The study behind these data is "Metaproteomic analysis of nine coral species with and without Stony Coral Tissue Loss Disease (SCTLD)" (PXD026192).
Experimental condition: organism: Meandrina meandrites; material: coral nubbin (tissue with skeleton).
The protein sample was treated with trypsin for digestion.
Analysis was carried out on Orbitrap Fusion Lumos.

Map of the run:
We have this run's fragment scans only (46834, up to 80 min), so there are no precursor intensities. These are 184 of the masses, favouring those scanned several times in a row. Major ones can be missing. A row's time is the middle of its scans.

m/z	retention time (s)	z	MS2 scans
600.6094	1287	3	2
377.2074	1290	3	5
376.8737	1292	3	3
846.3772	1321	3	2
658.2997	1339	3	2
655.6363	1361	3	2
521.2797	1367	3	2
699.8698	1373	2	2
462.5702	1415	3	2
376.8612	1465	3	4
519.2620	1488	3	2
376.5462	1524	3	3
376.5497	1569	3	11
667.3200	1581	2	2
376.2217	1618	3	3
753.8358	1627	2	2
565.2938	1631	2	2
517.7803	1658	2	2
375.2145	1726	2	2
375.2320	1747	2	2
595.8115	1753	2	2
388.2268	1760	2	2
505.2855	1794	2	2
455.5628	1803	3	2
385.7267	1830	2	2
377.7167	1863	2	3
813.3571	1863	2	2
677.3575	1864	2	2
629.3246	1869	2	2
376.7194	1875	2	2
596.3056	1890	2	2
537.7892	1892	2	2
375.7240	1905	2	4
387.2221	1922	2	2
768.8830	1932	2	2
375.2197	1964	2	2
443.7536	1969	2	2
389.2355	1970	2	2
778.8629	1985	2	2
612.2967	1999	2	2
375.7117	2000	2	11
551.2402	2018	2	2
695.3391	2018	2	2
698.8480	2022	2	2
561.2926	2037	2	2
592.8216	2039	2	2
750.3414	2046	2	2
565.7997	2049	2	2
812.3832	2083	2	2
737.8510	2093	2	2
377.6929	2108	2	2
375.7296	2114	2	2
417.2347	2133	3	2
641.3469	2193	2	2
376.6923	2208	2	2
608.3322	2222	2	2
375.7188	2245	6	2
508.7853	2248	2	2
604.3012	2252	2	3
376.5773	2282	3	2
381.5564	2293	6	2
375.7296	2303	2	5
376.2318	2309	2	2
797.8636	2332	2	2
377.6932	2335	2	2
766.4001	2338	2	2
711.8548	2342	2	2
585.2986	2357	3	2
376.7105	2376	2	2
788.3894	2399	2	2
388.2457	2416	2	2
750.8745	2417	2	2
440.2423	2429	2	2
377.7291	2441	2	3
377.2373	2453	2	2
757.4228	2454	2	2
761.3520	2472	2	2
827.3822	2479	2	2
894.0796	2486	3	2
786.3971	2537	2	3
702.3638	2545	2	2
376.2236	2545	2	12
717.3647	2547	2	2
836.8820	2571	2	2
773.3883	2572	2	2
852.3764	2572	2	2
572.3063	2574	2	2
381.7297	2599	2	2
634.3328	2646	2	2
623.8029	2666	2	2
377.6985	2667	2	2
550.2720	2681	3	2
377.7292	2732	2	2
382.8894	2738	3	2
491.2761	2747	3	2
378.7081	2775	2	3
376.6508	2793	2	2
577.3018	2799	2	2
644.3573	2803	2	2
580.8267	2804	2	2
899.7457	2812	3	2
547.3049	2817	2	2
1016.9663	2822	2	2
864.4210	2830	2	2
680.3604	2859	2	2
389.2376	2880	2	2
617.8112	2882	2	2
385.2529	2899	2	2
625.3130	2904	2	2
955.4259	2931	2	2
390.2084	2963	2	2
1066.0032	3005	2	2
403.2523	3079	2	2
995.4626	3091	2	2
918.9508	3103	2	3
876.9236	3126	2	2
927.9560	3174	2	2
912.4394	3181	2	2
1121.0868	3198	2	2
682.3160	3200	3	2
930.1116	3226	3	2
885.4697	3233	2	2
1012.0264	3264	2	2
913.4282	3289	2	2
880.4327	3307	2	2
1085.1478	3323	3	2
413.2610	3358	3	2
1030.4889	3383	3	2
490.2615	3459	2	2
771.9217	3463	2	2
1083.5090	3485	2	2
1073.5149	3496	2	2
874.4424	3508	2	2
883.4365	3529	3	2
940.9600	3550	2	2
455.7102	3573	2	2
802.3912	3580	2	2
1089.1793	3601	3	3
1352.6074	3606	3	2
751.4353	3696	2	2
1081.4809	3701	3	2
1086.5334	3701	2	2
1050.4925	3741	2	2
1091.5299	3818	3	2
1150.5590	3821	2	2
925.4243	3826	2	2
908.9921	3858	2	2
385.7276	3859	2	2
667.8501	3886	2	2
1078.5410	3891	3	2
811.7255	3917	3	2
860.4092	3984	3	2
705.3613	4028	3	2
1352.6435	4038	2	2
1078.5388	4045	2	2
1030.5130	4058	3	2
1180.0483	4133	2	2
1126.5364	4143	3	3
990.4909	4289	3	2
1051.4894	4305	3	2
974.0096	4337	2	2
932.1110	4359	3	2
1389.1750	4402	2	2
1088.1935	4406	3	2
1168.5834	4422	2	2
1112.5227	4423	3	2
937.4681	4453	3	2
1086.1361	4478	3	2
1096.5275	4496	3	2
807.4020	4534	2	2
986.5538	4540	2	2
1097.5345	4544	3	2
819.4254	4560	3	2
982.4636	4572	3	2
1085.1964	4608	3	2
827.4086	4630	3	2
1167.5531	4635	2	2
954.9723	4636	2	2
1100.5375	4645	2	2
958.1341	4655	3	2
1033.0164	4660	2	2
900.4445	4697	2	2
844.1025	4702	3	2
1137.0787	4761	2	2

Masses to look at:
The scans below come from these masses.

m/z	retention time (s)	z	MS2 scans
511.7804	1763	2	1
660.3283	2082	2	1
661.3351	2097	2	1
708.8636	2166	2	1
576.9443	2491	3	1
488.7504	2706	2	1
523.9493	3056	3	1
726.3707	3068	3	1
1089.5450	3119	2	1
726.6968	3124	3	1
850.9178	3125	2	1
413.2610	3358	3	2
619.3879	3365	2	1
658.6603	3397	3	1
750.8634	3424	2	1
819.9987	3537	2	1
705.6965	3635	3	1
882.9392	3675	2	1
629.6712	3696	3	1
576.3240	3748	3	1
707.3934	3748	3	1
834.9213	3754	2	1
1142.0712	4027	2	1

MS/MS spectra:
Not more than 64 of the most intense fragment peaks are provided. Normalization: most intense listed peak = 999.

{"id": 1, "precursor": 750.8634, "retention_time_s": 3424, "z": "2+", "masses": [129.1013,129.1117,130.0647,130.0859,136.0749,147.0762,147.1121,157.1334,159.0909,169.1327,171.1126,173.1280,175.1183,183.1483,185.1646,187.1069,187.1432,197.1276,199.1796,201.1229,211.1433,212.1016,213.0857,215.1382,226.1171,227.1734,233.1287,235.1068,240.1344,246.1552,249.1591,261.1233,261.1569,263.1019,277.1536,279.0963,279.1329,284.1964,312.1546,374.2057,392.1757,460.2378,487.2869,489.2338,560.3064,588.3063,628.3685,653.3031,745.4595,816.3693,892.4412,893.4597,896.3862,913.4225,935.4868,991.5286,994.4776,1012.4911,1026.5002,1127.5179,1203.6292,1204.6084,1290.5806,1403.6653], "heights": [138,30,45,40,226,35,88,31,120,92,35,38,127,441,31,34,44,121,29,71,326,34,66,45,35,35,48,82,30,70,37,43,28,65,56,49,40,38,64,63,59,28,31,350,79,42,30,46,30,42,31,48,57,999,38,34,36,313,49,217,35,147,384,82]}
Call: PLYDVPYMFEAR (99%)
Peak annotations: 129.11 -> imm(R), 136.07 -> imm(Y), 169.13 -> internal VP-CO, 175.12 -> y1, 183.15 -> a2, 197.13 -> internal VP, 211.14 -> b2, 233.13 -> internal PY-CO, 246.16 -> y2, 249.16 -> internal LY-CO, 261.12 -> internal PY, 277.15 -> internal LY, 279.10 -> internal YD, 312.15 -> internal DVP, 374.21 -> b3, 489.23 -> b4, 560.31 -> a5, 588.31 -> b5, 653.30 -> y5, 816.37 -> y6, 913.42 -> y7, 994.48 -> y8-H2O, 1012.49 -> y8, 1127.52 -> y9, 1290.58 -> y10, 1403.67 -> y11

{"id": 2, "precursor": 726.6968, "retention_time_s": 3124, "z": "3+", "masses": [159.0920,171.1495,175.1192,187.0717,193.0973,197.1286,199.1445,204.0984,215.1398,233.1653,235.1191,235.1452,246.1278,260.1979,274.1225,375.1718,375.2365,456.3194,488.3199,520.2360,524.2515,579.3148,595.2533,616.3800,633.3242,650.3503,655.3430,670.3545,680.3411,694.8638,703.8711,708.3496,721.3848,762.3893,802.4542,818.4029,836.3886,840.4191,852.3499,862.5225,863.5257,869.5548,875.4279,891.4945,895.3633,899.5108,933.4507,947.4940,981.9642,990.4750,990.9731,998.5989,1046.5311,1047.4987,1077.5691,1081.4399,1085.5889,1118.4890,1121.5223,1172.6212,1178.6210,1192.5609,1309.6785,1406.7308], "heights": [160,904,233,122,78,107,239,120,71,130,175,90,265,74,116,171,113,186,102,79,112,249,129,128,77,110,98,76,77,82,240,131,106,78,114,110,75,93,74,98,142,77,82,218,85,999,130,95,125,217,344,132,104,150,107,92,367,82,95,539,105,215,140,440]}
Call: VVNGEN[Deamidated]ASPHSWPWQISLR (95%)
Peak annotations: 159.09 -> imm(W), 171.15 -> a2, 175.12 -> y1, 187.07 -> internal GE, 199.14 -> b2, 235.12 -> internal PH, 375.24 -> y3, 488.32 -> y4, 616.38 -> y5, 655.34 -> y10++, 694.86 -> y11-H2O++, 703.87 -> y11++, 802.45 -> y6, 840.42 -> y14++, 899.51 -> y7, 933.45 -> y16++, 981.96 -> y17-NH3++, 990.48 -> y17++, 990.97 -> y17++ iso1, 1085.59 -> y8, 1172.62 -> y9, 1309.68 -> y10, 1406.73 -> y11

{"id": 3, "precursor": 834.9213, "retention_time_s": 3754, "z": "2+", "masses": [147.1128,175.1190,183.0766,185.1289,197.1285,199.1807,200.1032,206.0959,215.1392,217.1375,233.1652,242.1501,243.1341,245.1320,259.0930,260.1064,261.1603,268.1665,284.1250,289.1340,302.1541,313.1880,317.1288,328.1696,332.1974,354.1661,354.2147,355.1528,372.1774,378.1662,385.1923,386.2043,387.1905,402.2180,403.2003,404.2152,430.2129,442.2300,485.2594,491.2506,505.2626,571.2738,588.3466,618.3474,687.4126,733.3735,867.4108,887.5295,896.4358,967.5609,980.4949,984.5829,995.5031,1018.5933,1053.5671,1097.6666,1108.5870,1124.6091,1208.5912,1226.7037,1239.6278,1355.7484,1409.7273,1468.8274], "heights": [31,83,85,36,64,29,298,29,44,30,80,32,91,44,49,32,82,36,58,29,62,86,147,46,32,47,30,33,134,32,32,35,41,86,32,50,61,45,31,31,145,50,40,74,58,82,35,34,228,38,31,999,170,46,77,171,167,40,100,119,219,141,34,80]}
Call: GAMGIMLVYDITQEK (99%)
Peak annotations: 147.11 -> y1, 260.11 -> b3, 289.13 -> a4, 302.15 -> internal MGI, 317.13 -> b4, 378.17 -> internal VYD, 386.20 -> y3-H2O, 387.19 -> y3-NH3, 402.22 -> a5, 404.22 -> y3, 430.21 -> b5, 491.25 -> internal LVYD, 505.26 -> y4, 618.35 -> y5, 733.37 -> y6, 896.44 -> y7, 995.50 -> y8, 1108.59 -> y9, 1239.63 -> y10, 1409.73 -> y12

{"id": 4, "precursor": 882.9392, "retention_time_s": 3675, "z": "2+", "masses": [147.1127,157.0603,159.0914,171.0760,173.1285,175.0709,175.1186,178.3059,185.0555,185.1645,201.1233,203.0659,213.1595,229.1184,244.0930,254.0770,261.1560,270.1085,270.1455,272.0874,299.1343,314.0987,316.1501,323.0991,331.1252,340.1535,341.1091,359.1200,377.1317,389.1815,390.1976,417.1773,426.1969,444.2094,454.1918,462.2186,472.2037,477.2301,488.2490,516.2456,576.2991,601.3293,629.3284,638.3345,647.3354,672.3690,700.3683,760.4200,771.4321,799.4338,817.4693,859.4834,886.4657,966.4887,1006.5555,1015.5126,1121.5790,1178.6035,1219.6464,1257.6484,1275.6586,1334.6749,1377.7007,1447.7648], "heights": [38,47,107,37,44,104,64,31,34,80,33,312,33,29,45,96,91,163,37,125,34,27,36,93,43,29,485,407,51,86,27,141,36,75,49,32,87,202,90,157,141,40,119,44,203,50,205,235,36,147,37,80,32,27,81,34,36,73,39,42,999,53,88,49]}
Call: DSSSIPGDFVLAVSEGGK (99%)
Peak annotations: 147.11 -> y1, 173.13 -> internal SI-CO, 175.07 -> a2, 185.06 -> b2-H2O, 185.16 -> internal VL-CO, 201.12 -> internal SI, 203.07 -> b2, 213.16 -> internal VL, 244.09 -> internal EGG, 261.16 -> y3, 270.11 -> internal PGD, 272.09 -> b3-H2O, 316.15 -> internal VSE, 331.13 -> internal SEGG, 359.12 -> b4-H2O, 377.13 -> b4, 390.20 -> y4, 417.18 -> internal PGDF, 472.20 -> b5-H2O, 477.23 -> y5, 516.25 -> internal PGDFV, 576.30 -> y6, 629.33 -> y7-H2O, 638.33 -> y13++, 647.34 -> y7, 760.42 -> y8, 859.48 -> y9, 1006.56 -> y10, 1121.58 -> y11, 1178.60 -> y12, 1257.65 -> y13-H2O, 1275.66 -> y13

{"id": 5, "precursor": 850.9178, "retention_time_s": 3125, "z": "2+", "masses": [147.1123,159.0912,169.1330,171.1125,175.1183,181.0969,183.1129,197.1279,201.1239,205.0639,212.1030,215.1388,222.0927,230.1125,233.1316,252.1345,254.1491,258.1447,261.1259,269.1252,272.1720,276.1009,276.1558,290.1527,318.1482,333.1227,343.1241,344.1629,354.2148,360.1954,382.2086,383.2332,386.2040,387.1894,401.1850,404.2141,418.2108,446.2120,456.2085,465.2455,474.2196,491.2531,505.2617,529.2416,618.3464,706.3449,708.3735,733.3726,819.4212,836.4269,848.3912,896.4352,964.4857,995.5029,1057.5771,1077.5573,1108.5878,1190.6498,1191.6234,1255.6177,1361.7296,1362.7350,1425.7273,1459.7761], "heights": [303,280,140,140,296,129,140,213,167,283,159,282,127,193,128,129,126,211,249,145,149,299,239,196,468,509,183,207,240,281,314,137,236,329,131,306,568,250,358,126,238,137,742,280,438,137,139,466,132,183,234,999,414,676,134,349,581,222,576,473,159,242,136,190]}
Compared with scan 3, the neutral mass is about 31.99 Da heavier. Shared peaks include scan 3's y1, y3, y4, y5, y6, y7, y8 and y9.
Call: GAM[Oxidation]GIM[Oxidation]LVYDITQEK (99%)
Peak annotations: 147.11 -> y1, 171.11 -> internal GI, 197.13 -> internal IT-H2O, 205.06 -> internal M[Oxidation]G, 212.10 -> b3-CH4SO, 215.14 -> internal IT, 230.11 -> internal TQ, 233.13 -> internal IM[Oxidation]-CO, 258.14 -> y2-H2O, 261.13 -> internal IM[Oxidation], 269.13 -> b4-CH4SO, 276.10 -> b3, 276.16 -> y2, 318.15 -> internal M[Oxidation]GI, 333.12 -> b4, 360.20 -> internal M[Oxidation]LV, 382.21 -> b5-CH4SO, 386.20 -> y3-H2O, 387.19 -> y3-NH3, 404.21 -> y3, 491.25 -> internal LVYD, 505.26 -> y4, 529.24 -> b6-CH4SO, 618.35 -> y5, 733.37 -> y6, 896.44 -> y7, 995.50 -> y8, 1108.59 -> y9, 1191.62 -> y10-CH4SO, 1255.62 -> y10, 1361.73 -> y12-CH4SO, 1362.74 -> y12-CH4SO iso1, 1425.73 -> y12

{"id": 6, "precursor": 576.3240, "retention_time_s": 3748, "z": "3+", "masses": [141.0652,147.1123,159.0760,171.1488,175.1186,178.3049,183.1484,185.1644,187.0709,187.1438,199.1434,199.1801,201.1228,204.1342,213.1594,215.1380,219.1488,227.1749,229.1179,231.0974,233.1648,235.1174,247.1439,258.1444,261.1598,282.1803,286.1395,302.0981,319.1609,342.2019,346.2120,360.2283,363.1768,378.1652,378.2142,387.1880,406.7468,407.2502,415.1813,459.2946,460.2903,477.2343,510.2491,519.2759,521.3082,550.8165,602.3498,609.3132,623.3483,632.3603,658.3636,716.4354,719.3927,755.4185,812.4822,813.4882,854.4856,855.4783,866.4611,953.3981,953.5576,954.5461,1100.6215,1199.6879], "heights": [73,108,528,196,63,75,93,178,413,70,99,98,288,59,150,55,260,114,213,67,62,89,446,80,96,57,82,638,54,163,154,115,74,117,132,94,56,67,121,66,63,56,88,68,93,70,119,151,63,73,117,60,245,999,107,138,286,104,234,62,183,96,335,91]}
Call: DADILVFVVPHQFVK (99%)
Peak annotations: 147.11 -> y1, 159.08 -> a2, 171.15 -> internal VV-CO, 185.16 -> internal LV-CO, 187.07 -> b2, 199.14 -> internal VV, 199.18 -> internal IL-CO, 201.12 -> internal DI-CO, 213.16 -> internal LV, 219.15 -> internal VF-CO, 227.17 -> internal IL, 229.12 -> internal DI, 235.12 -> internal PH, 247.14 -> internal VF, 261.16 -> y4++, 302.10 -> b3, 342.20 -> internal DIL, 346.21 -> internal VFV, 360.23 -> internal LVF, 363.18 -> internal PHQ, 378.21 -> y6++, 387.19 -> a4, 415.18 -> b4, 459.29 -> internal LVFV, 510.25 -> b5-H2O, 521.31 -> y4, 550.82 -> y9++, 609.31 -> internal PHQFV, 658.36 -> y5, 755.42 -> y6, 854.49 -> y7, 953.56 -> y8, 1100.62 -> y9, 1199.69 -> y10

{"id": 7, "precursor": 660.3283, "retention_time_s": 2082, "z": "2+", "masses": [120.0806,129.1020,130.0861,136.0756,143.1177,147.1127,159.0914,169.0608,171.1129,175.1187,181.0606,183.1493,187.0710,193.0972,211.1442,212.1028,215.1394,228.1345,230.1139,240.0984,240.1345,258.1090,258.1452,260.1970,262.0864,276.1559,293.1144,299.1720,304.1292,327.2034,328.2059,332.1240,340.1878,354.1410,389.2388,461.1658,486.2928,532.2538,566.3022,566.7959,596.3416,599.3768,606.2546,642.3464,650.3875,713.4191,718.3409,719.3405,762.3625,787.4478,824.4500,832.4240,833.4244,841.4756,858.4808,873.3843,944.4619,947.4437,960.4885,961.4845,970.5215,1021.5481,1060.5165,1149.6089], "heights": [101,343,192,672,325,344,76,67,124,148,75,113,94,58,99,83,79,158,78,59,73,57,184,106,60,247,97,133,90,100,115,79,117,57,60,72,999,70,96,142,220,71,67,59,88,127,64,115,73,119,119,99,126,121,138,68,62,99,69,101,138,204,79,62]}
Call: EGYEQNIPIEK (99%)
Peak annotations: 129.10 -> y1-H2O, 130.09 -> y1-NH3, 136.08 -> imm(Y), 147.11 -> y1, 169.06 -> b2-H2O, 183.15 -> internal IP-CO, 187.07 -> b2, 211.14 -> internal IP, 228.13 -> internal NI, 230.11 -> internal EQ-CO, 240.10 -> internal EQ-H2O, 258.11 -> internal EQ, 258.15 -> y2-H2O, 276.16 -> y2, 293.11 -> internal YE, 332.12 -> b3-H2O, 340.19 -> internal PIE, 389.24 -> y3, 461.17 -> b4-H2O, 486.29 -> y4, 599.38 -> y5, 713.42 -> y6, 824.45 -> y7-NH3, 841.48 -> y7, 970.52 -> y8

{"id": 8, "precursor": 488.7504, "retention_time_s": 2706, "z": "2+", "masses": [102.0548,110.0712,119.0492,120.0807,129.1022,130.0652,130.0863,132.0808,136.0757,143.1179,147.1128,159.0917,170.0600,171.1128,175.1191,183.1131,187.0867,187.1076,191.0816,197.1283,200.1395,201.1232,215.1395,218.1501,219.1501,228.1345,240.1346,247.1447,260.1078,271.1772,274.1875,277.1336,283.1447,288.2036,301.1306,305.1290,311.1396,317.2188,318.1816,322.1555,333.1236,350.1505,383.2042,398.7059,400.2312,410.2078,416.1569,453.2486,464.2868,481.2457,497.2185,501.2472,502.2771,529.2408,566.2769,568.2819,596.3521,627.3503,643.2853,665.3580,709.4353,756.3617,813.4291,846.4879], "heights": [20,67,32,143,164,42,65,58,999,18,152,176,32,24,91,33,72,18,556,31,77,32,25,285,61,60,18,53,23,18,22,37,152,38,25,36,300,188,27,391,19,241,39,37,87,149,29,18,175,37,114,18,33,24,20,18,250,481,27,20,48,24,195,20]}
Call: YWYFVAK (99%)
Peak annotations: 120.08 -> imm(F), 129.10 -> y1-H2O, 130.09 -> y1-NH3, 136.08 -> imm(Y), 143.12 -> internal VA-CO, 147.11 -> y1, 159.09 -> imm(W), 171.11 -> internal VA, 200.14 -> y2-H2O, 201.12 -> y2-NH3, 218.15 -> y2, 219.15 -> internal FV-CO, 247.14 -> internal FV, 283.14 -> internal YF-CO, 311.14 -> internal YF, 317.22 -> y3, 318.18 -> internal FVA, 322.16 -> a2, 350.15 -> b2, 398.71 -> y6-NH3++, 410.21 -> internal YFV, 464.29 -> y4, 481.25 -> internal YFVA, 497.22 -> internal WYF, 627.35 -> y5, 813.43 -> y6

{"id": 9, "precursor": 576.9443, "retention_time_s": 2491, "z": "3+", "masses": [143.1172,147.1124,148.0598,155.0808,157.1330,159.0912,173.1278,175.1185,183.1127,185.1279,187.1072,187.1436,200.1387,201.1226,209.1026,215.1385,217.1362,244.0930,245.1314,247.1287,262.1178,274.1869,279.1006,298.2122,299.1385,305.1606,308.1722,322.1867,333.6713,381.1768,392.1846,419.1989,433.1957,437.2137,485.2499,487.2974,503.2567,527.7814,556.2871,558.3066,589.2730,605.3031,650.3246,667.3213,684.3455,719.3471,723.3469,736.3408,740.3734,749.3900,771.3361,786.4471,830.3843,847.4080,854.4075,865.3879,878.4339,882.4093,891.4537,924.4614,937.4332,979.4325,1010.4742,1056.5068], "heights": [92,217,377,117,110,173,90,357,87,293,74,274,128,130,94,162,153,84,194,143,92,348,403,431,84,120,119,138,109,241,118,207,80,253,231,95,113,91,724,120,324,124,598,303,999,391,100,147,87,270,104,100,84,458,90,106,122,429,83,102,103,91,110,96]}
Call: GLHEPANYYQAYFR (99%)
Peak annotations: 143.12 -> a2, 175.12 -> y1, 305.16 -> y2-NH3, 308.17 -> b3, 322.19 -> y2, 419.20 -> b4-H2O, 433.20 -> b8-NH3++, 437.21 -> b4, 485.25 -> y3, 556.29 -> y4, 605.30 -> b6, 667.32 -> y5-NH3, 684.35 -> y5, 719.35 -> b7, 771.34 -> y12-NH3++, 830.38 -> y6-NH3, 847.41 -> y6, 865.39 -> b8-NH3, 882.41 -> b8, 1010.47 -> y7

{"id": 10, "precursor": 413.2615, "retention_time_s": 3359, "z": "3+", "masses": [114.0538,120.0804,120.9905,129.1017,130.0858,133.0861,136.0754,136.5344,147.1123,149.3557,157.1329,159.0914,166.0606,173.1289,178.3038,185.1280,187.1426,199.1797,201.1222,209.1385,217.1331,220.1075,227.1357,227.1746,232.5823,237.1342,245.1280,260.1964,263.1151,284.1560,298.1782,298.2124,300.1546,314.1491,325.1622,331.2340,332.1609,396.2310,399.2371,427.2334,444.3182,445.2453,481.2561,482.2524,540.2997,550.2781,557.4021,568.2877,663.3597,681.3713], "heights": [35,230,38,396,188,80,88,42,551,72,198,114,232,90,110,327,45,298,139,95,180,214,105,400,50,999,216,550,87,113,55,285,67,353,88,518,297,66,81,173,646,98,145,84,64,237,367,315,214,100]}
Call: VHPFSILLALK (99%)
Peak annotations: 120.08 -> imm(F), 129.10 -> y1-H2O, 130.09 -> y1-NH3, 147.11 -> y1, 157.13 -> internal LA-CO, 173.13 -> internal SI-CO, 185.13 -> internal LA, 199.18 -> internal IL-CO, 201.12 -> internal SI, 209.14 -> a2, 217.13 -> internal PF-CO, 227.17 -> internal IL, 237.13 -> b2, 245.13 -> internal PF, 260.20 -> y2, 298.21 -> internal LLA, 314.15 -> internal PFS-H2O, 331.23 -> y3, 332.16 -> internal PFS, 444.32 -> y4, 445.25 -> internal PFSI, 481.26 -> b4, 550.28 -> b5-H2O, 557.40 -> y5, 568.29 -> b5, 663.36 -> b6-H2O, 681.37 -> b6

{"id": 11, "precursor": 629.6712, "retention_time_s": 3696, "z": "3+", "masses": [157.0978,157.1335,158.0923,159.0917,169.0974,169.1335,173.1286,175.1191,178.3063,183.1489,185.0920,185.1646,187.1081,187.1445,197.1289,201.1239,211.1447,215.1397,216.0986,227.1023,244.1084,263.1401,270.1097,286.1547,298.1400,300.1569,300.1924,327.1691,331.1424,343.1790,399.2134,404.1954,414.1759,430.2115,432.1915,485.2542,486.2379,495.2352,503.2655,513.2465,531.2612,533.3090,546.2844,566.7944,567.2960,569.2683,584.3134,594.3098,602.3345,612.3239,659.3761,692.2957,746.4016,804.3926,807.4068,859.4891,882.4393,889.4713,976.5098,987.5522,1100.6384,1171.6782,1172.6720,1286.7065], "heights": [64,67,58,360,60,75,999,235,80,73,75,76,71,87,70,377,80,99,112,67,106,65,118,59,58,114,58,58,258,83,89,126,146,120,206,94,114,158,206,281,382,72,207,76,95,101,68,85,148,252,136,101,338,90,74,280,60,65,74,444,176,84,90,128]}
Call: SIGTELDAIQLSIFSHR (99%)
Peak annotations: 158.09 -> y1-NH3, 173.13 -> a2, 175.12 -> y1, 201.12 -> b2, 300.16 -> internal LDA, 399.21 -> y3, 485.25 -> internal IFSH, 546.28 -> y4, 659.38 -> y5, 746.40 -> y6, 859.49 -> y7, 987.55 -> y8, 1100.64 -> y9, 1171.68 -> y10, 1172.67 -> y10 iso1, 1286.71 -> y11

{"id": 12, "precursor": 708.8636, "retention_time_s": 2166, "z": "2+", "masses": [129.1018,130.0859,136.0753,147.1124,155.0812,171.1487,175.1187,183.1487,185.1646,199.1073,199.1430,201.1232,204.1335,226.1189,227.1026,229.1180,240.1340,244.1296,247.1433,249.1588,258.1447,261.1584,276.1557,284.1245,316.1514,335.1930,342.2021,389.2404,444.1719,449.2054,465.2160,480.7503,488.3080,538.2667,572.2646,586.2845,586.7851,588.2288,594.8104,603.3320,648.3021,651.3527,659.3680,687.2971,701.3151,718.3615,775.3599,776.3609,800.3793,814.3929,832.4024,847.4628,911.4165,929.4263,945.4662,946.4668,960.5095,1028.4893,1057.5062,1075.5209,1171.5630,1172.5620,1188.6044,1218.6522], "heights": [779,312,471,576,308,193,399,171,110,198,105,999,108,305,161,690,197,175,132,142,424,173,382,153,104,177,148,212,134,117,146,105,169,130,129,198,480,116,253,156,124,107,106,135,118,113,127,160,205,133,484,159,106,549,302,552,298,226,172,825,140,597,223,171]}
Call: DLLDKNDDVIEK (99%)
Peak annotations: 129.10 -> y1-H2O, 130.09 -> y1-NH3, 147.11 -> y1, 201.12 -> a2, 229.12 -> b2, 244.13 -> internal DK, 258.14 -> y2-H2O, 276.16 -> y2, 342.20 -> b3, 389.24 -> y3, 444.17 -> internal NDDV, 465.22 -> b8++, 480.75 -> y8++, 488.31 -> y4, 538.27 -> y9++, 594.81 -> y10++, 603.33 -> y5, 651.35 -> y11++, 718.36 -> y6, 814.39 -> b7, 832.40 -> y7, 911.42 -> b8-H2O, 929.43 -> b8, 960.51 -> y8, 1028.49 -> b9, 1057.51 -> y9-H2O, 1075.52 -> y9, 1188.60 -> y10

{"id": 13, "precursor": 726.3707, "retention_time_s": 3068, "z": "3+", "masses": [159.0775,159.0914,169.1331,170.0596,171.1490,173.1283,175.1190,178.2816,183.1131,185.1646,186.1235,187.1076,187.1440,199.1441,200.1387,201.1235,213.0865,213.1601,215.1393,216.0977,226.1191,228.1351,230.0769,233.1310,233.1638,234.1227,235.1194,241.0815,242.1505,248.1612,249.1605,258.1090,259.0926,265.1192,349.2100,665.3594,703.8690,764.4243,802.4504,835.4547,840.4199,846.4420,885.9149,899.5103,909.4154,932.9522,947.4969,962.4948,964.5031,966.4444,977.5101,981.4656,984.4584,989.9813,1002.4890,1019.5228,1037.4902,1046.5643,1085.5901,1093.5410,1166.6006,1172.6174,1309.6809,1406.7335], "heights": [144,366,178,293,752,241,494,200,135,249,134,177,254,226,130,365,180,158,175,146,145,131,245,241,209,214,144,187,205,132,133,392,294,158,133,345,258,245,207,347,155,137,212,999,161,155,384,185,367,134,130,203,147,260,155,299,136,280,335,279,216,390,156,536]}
Relative to scan 2, this peptide measures about 0.98 Da lighter. Shared peaks include that scan's y1, y6, y7, y8, y9, y10, y11 and y11++. Moved by the same mass, divided by the ion's charge: that scan's y16++ to 932.95, y17++ to 989.98.
Call: VVNGENASPHSWPWQISLR (99%)
Peak annotations: 159.09 -> imm(W), 171.15 -> a2, 175.12 -> y1, 199.14 -> b2, 703.87 -> y11++, 802.45 -> y6, 899.51 -> y7, 932.95 -> y16++, 981.47 -> y17-NH3++, 989.98 -> y17++, 1085.59 -> y8, 1172.62 -> y9, 1309.68 -> y10, 1406.73 -> y11

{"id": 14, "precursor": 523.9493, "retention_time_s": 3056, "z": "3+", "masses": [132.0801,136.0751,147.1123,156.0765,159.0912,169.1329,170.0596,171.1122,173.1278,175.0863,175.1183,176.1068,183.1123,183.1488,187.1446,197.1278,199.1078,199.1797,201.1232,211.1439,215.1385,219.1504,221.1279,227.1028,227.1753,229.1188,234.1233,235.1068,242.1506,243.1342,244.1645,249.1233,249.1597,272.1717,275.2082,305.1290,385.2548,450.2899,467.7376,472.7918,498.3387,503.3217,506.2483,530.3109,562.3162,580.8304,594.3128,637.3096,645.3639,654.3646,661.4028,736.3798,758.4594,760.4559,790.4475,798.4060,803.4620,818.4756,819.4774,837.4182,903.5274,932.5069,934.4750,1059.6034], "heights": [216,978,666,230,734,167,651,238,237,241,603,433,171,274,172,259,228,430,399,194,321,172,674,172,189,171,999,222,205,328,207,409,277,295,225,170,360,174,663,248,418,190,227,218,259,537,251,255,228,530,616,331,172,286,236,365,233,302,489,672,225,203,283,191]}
Call: WPVHM[Oxidation]LEYILPR (99%)
Peak annotations: 136.08 -> imm(Y), 159.09 -> imm(W), 175.12 -> y1, 272.17 -> y2, 385.25 -> y3, 498.34 -> y4, 562.32 -> y9-CH4SO++, 594.31 -> y9++, 661.40 -> y5, 790.45 -> y6, 903.53 -> y7

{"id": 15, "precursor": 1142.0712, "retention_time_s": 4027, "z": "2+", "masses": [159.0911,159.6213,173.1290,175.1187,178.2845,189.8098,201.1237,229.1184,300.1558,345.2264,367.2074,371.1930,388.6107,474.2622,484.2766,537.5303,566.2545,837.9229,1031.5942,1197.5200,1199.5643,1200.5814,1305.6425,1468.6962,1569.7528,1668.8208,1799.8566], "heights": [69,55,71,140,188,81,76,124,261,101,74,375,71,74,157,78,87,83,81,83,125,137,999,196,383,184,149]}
Call: DLAAIMVTYPSTNGVFEEGIR (99%)
Peak annotations: 175.12 -> y1, 201.12 -> a2, 229.12 -> b2, 300.16 -> b3, 345.23 -> y3, 371.19 -> b4, 474.26 -> y4, 484.28 -> b5, 1305.64 -> y12, 1468.70 -> y13, 1569.75 -> y14, 1668.82 -> y15, 1799.86 -> y16

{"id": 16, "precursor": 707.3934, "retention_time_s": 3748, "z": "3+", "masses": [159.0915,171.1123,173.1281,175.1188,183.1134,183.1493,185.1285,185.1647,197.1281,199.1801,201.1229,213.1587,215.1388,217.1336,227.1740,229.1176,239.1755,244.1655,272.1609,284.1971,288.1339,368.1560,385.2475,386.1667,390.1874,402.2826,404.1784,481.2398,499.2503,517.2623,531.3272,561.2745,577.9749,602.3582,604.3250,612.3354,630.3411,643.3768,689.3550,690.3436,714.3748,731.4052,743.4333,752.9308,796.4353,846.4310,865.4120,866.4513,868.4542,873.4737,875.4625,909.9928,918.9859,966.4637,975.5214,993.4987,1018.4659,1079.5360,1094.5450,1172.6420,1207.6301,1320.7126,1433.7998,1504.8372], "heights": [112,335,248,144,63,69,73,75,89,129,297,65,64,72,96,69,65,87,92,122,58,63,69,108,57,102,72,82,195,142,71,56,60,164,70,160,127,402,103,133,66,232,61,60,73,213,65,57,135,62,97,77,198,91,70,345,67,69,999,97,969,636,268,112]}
Call: GILSGTSALLLTFDEAEVRK (99%)
Peak annotations: 171.11 -> b2, 173.13 -> internal LS-CO, 183.11 -> internal LS-H2O, 185.13 -> internal AL, 197.13 -> internal LT-H2O, 199.18 -> internal IL-CO, 201.12 -> internal LS, 215.14 -> internal LT, 227.17 -> internal IL, 229.12 -> internal EV, 272.16 -> internal SAL, 284.20 -> b3, 402.28 -> y3, 531.33 -> y4, 602.36 -> y5, 604.33 -> y10++, 714.37 -> y6-NH3, 731.41 -> y6, 752.93 -> y13++, 796.44 -> y14++, 846.43 -> y7, 875.46 -> y16++, 909.99 -> y17-H2O++, 918.99 -> y17++, 975.52 -> y18++, 993.50 -> y8, 1094.55 -> y9, 1207.63 -> y10, 1320.71 -> y11, 1433.80 -> y12, 1504.84 -> y13

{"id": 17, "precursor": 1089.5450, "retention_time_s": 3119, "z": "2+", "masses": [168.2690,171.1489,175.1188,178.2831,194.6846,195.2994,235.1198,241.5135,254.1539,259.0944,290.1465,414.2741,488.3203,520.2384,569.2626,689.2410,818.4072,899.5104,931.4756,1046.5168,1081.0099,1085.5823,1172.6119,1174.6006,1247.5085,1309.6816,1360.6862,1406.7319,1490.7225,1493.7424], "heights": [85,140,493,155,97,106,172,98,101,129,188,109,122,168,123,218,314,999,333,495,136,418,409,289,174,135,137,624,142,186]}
Same neutral mass as scan 2, at another charge and at about the same time. A modification may sit on another residue here, which would move the fragments between the two sites. Shared peaks include scan 2's y1, y4, y7, y8, y9, y10 and y11.
Call: VVN[Deamidated]GENASPHSWPWQISLR (65%); alternatively VVNGEN[Deamidated]ASPHSWPWQISLR (10%); alternatively VVNGENASPHSWPWQISLR via the M+1 peak (10%)
The 1 Da shift has two readings: isotope or deamidation.
Peak annotations for the leading candidate: 171.15 -> a2, 175.12 -> y1, 235.12 -> internal PH, 488.32 -> y4, 899.51 -> y7, 1081.01 -> precursor-NH3++, 1085.58 -> y8, 1172.61 -> y9, 1309.68 -> y10, 1406.73 -> y11, 1493.74 -> y12

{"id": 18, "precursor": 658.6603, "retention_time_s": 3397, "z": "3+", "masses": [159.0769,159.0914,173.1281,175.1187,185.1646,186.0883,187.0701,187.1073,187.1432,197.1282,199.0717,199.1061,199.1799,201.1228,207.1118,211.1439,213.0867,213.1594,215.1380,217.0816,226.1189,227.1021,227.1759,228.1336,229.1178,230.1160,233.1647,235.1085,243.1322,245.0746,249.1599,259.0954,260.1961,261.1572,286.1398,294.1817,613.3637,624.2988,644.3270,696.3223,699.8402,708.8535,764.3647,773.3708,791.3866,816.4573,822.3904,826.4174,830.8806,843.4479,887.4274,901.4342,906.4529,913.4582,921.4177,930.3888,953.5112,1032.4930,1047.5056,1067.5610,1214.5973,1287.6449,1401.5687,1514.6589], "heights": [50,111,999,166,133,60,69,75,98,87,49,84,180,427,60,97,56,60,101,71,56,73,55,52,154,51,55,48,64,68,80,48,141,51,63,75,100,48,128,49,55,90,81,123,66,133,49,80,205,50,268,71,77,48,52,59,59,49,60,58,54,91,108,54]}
Call: SLLDEEGYNHWQELLK (99%)
Peak annotations: 159.08 -> internal EG-CO, 159.09 -> imm(W), 173.13 -> a2, 187.07 -> internal EG, 187.14 -> y3++, 199.18 -> internal LL-CO, 201.12 -> b2, 215.14 -> internal EL-CO, 217.08 -> internal DE-CO, 227.18 -> internal LL, 229.12 -> internal LD, 243.13 -> internal EL, 245.07 -> internal DE, 260.20 -> y2, 644.33 -> y10++, 699.84 -> y11-H2O++, 708.85 -> y11++, 764.36 -> y12-H2O++, 773.37 -> y12++, 816.46 -> y6, 830.88 -> y13++, 887.43 -> y14++, 953.51 -> y7, 1067.56 -> y8, 1287.64 -> y10

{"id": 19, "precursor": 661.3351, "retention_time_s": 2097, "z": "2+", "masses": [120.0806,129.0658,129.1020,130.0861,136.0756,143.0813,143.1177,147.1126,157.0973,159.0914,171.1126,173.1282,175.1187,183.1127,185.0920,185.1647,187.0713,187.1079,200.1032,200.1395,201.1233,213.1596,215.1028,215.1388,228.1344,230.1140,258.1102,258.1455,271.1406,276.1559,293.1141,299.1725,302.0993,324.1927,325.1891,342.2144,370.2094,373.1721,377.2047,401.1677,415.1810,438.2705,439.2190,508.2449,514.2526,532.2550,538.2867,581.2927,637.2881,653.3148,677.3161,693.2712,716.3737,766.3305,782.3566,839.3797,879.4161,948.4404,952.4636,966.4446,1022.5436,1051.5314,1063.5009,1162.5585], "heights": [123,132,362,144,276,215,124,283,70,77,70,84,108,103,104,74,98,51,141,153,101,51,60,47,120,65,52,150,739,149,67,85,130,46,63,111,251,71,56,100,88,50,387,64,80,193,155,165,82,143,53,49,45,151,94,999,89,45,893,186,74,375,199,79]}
Call: AAQVLGEDVYEK (99%)
Peak annotations: 129.10 -> y1-H2O, 130.09 -> y1-NH3, 136.08 -> imm(Y), 143.08 -> b2, 143.12 -> internal LG-CO, 147.11 -> y1, 171.11 -> internal LG, 185.16 -> internal VL-CO, 187.07 -> internal GE, 187.11 -> internal DV-CO, 200.10 -> internal AQ, 200.14 -> internal QV-CO, 213.16 -> internal VL, 215.10 -> internal DV, 228.13 -> internal QV, 258.15 -> y2-H2O, 271.14 -> b3, 276.16 -> y2, 293.11 -> internal YE, 299.17 -> internal AQV, 302.10 -> internal GED, 342.21 -> a4, 370.21 -> b4, 401.17 -> internal GEDV, 415.18 -> internal LGED, 439.22 -> y3, 538.29 -> y4, 581.29 -> y10-H2O++, 653.31 -> y5, 782.36 -> y6, 839.38 -> y7, 952.46 -> y8, 1051.53 -> y9, 1162.56 -> y10-NH3

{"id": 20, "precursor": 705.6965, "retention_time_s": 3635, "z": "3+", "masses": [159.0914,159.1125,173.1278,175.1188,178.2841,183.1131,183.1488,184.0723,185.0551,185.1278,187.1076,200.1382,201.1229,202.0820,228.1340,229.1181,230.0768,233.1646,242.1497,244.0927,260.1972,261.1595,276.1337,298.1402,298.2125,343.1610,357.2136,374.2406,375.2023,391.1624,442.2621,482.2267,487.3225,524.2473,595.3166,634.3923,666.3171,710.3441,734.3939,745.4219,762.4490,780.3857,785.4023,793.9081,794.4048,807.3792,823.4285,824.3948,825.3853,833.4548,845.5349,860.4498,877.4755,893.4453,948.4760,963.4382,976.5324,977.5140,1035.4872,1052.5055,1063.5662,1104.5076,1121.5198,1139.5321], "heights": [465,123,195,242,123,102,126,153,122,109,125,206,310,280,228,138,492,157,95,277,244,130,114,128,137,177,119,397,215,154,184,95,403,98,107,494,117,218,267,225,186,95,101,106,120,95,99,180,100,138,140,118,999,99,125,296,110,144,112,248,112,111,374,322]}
Call: NDLSVHGTLDSVDQFLNIK (99%)
Peak annotations: 159.11 -> internal SV-CO, 173.13 -> internal LS-CO, 183.11 -> internal LS-H2O, 187.11 -> internal SV, 200.14 -> internal LN-CO, 201.12 -> internal LS, 202.08 -> a2, 228.13 -> internal LN, 229.12 -> internal DL, 230.08 -> b2, 233.16 -> internal FL-CO, 244.09 -> internal DQ, 260.20 -> y2, 261.16 -> internal FL, 276.13 -> internal QF, 343.16 -> b3, 357.21 -> y3-NH3, 374.24 -> y3, 375.20 -> internal FLN, 391.16 -> internal DQF, 487.32 -> y4, 634.39 -> y5, 666.32 -> b6, 745.42 -> y6-NH3, 762.45 -> y6, 785.40 -> y14-NH3++, 793.91 -> y14++, 794.40 -> y14++ iso1, 824.39 -> b8, 860.45 -> y7-NH3, 877.48 -> y7, 976.53 -> y8, 1035.49 -> b10-NH3, 1052.51 -> b10, 1063.57 -> y9, 1121.52 -> b11-H2O, 1139.53 -> b11

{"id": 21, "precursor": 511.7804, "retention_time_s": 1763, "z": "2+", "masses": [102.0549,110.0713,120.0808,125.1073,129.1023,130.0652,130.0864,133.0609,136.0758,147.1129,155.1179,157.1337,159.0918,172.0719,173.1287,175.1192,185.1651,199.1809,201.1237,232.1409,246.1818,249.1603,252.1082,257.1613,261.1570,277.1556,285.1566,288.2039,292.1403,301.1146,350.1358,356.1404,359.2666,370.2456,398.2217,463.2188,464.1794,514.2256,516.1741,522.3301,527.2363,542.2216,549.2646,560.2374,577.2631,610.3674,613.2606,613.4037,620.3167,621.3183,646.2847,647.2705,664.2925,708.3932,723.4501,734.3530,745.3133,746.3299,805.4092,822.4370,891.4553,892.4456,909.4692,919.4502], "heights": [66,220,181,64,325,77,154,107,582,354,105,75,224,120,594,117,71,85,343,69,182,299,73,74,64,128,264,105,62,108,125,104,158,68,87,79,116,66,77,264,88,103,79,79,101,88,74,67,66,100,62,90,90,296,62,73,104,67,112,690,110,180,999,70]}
Call: LSNGEYLVK (99%)
Peak annotations: 102.05 -> imm(E), 129.10 -> y1-H2O, 130.09 -> y1-NH3, 136.08 -> imm(Y), 147.11 -> y1, 172.07 -> internal NG, 173.13 -> a2, 201.12 -> b2, 246.18 -> y2, 249.16 -> internal YL-CO, 277.16 -> internal YL, 301.11 -> internal NGE, 350.14 -> internal GEY, 359.27 -> y3, 463.22 -> internal GEYL, 464.18 -> internal NGEY, 522.33 -> y4, 646.28 -> b6-H2O, 647.27 -> b6-NH3, 664.29 -> b6, 708.39 -> y6, 805.41 -> y7-NH3, 822.44 -> y7, 891.46 -> y8-H2O, 892.45 -> y8-NH3, 909.47 -> y8

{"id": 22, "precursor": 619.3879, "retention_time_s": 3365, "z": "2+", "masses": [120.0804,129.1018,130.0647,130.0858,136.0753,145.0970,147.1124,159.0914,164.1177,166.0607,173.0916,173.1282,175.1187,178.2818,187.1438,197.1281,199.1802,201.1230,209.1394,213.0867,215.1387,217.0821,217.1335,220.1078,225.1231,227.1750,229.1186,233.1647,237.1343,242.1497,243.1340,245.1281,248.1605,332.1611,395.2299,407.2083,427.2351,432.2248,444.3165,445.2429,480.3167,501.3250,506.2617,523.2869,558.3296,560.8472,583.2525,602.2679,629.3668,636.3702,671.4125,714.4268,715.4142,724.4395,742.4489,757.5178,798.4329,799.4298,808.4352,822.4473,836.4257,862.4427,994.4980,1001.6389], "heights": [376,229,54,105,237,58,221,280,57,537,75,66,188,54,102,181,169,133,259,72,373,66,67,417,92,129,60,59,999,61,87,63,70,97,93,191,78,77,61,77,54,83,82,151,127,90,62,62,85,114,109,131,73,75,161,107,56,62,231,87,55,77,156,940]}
The same neutral mass as scan 10, at another charge and at about the same time. Recurring here: that scan's b2, y1 and y4.
Call: VHPFSILLALK (90%)
Peak annotations: 120.08 -> imm(F), 129.10 -> y1-H2O, 130.09 -> y1-NH3, 147.11 -> y1, 209.14 -> a2, 237.13 -> b2, 332.16 -> internal PFS, 444.32 -> y4, 445.24 -> internal PFSI, 501.33 -> y9++, 558.33 -> internal PFSIL, 560.85 -> y10-H2O++, 671.41 -> internal PFSILL, 757.52 -> y7, 1001.64 -> y9

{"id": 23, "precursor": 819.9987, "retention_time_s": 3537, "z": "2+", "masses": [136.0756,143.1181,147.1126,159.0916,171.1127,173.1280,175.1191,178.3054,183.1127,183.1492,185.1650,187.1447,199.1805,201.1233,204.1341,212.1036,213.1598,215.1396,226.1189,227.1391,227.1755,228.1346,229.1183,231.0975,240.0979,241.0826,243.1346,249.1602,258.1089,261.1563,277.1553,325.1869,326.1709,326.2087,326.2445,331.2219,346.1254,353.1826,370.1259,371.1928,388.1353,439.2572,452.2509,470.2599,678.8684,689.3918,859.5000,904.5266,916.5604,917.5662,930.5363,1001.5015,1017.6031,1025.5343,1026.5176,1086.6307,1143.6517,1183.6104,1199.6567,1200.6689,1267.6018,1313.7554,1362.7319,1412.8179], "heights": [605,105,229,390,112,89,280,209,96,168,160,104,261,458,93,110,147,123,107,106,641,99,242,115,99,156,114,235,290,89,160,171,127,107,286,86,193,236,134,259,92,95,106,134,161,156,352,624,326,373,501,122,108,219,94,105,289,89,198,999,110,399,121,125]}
Call: ILVIGGGVAGLSAIATAR (99%)
Peak annotations: 175.12 -> y1, 199.18 -> a2, 227.18 -> b2, 228.13 -> internal IGG, 326.24 -> b3, 689.39 -> y7, 859.50 -> y9, 930.54 -> y10, 1086.63 -> y12, 1143.65 -> y13, 1200.67 -> y14, 1313.76 -> y15, 1412.82 -> y16

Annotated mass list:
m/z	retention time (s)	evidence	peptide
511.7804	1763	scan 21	LSNGEYLVK
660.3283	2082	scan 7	EGYEQNIPIEK
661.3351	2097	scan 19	AAQVLGEDVYEK
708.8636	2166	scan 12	DLLDKNDDVIEK
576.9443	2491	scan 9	GLHEPANYYQAYFR
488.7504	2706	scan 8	YWYFVAK
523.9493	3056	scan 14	WPVHM[Oxidation]LEYILPR
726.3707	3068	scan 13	VVNGENASPHSWPWQISLR
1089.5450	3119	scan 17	VVN[Deamidated]GENASPHSWPWQISLR (uncertain)
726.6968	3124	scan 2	VVNGEN[Deamidated]ASPHSWPWQISLR
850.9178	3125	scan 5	GAM[Oxidation]GIM[Oxidation]LVYDITQEK
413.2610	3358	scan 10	VHPFSILLALK
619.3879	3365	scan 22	VHPFSILLALK
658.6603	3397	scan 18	SLLDEEGYNHWQELLK
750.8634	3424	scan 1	PLYDVPYMFEAR
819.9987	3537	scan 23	ILVIGGGVAGLSAIATAR
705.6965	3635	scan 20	NDLSVHGTLDSVDQFLNIK
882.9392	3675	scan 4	DSSSIPGDFVLAVSEGGK
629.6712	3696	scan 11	SIGTELDAIQLSIFSHR
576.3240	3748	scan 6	DADILVFVVPHQFVK
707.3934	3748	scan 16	GILSGTSALLLTFDEAEVRK
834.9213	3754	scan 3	GAMGIMLVYDITQEK
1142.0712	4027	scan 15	DLAAIMVTYPSTNGVFEEGIR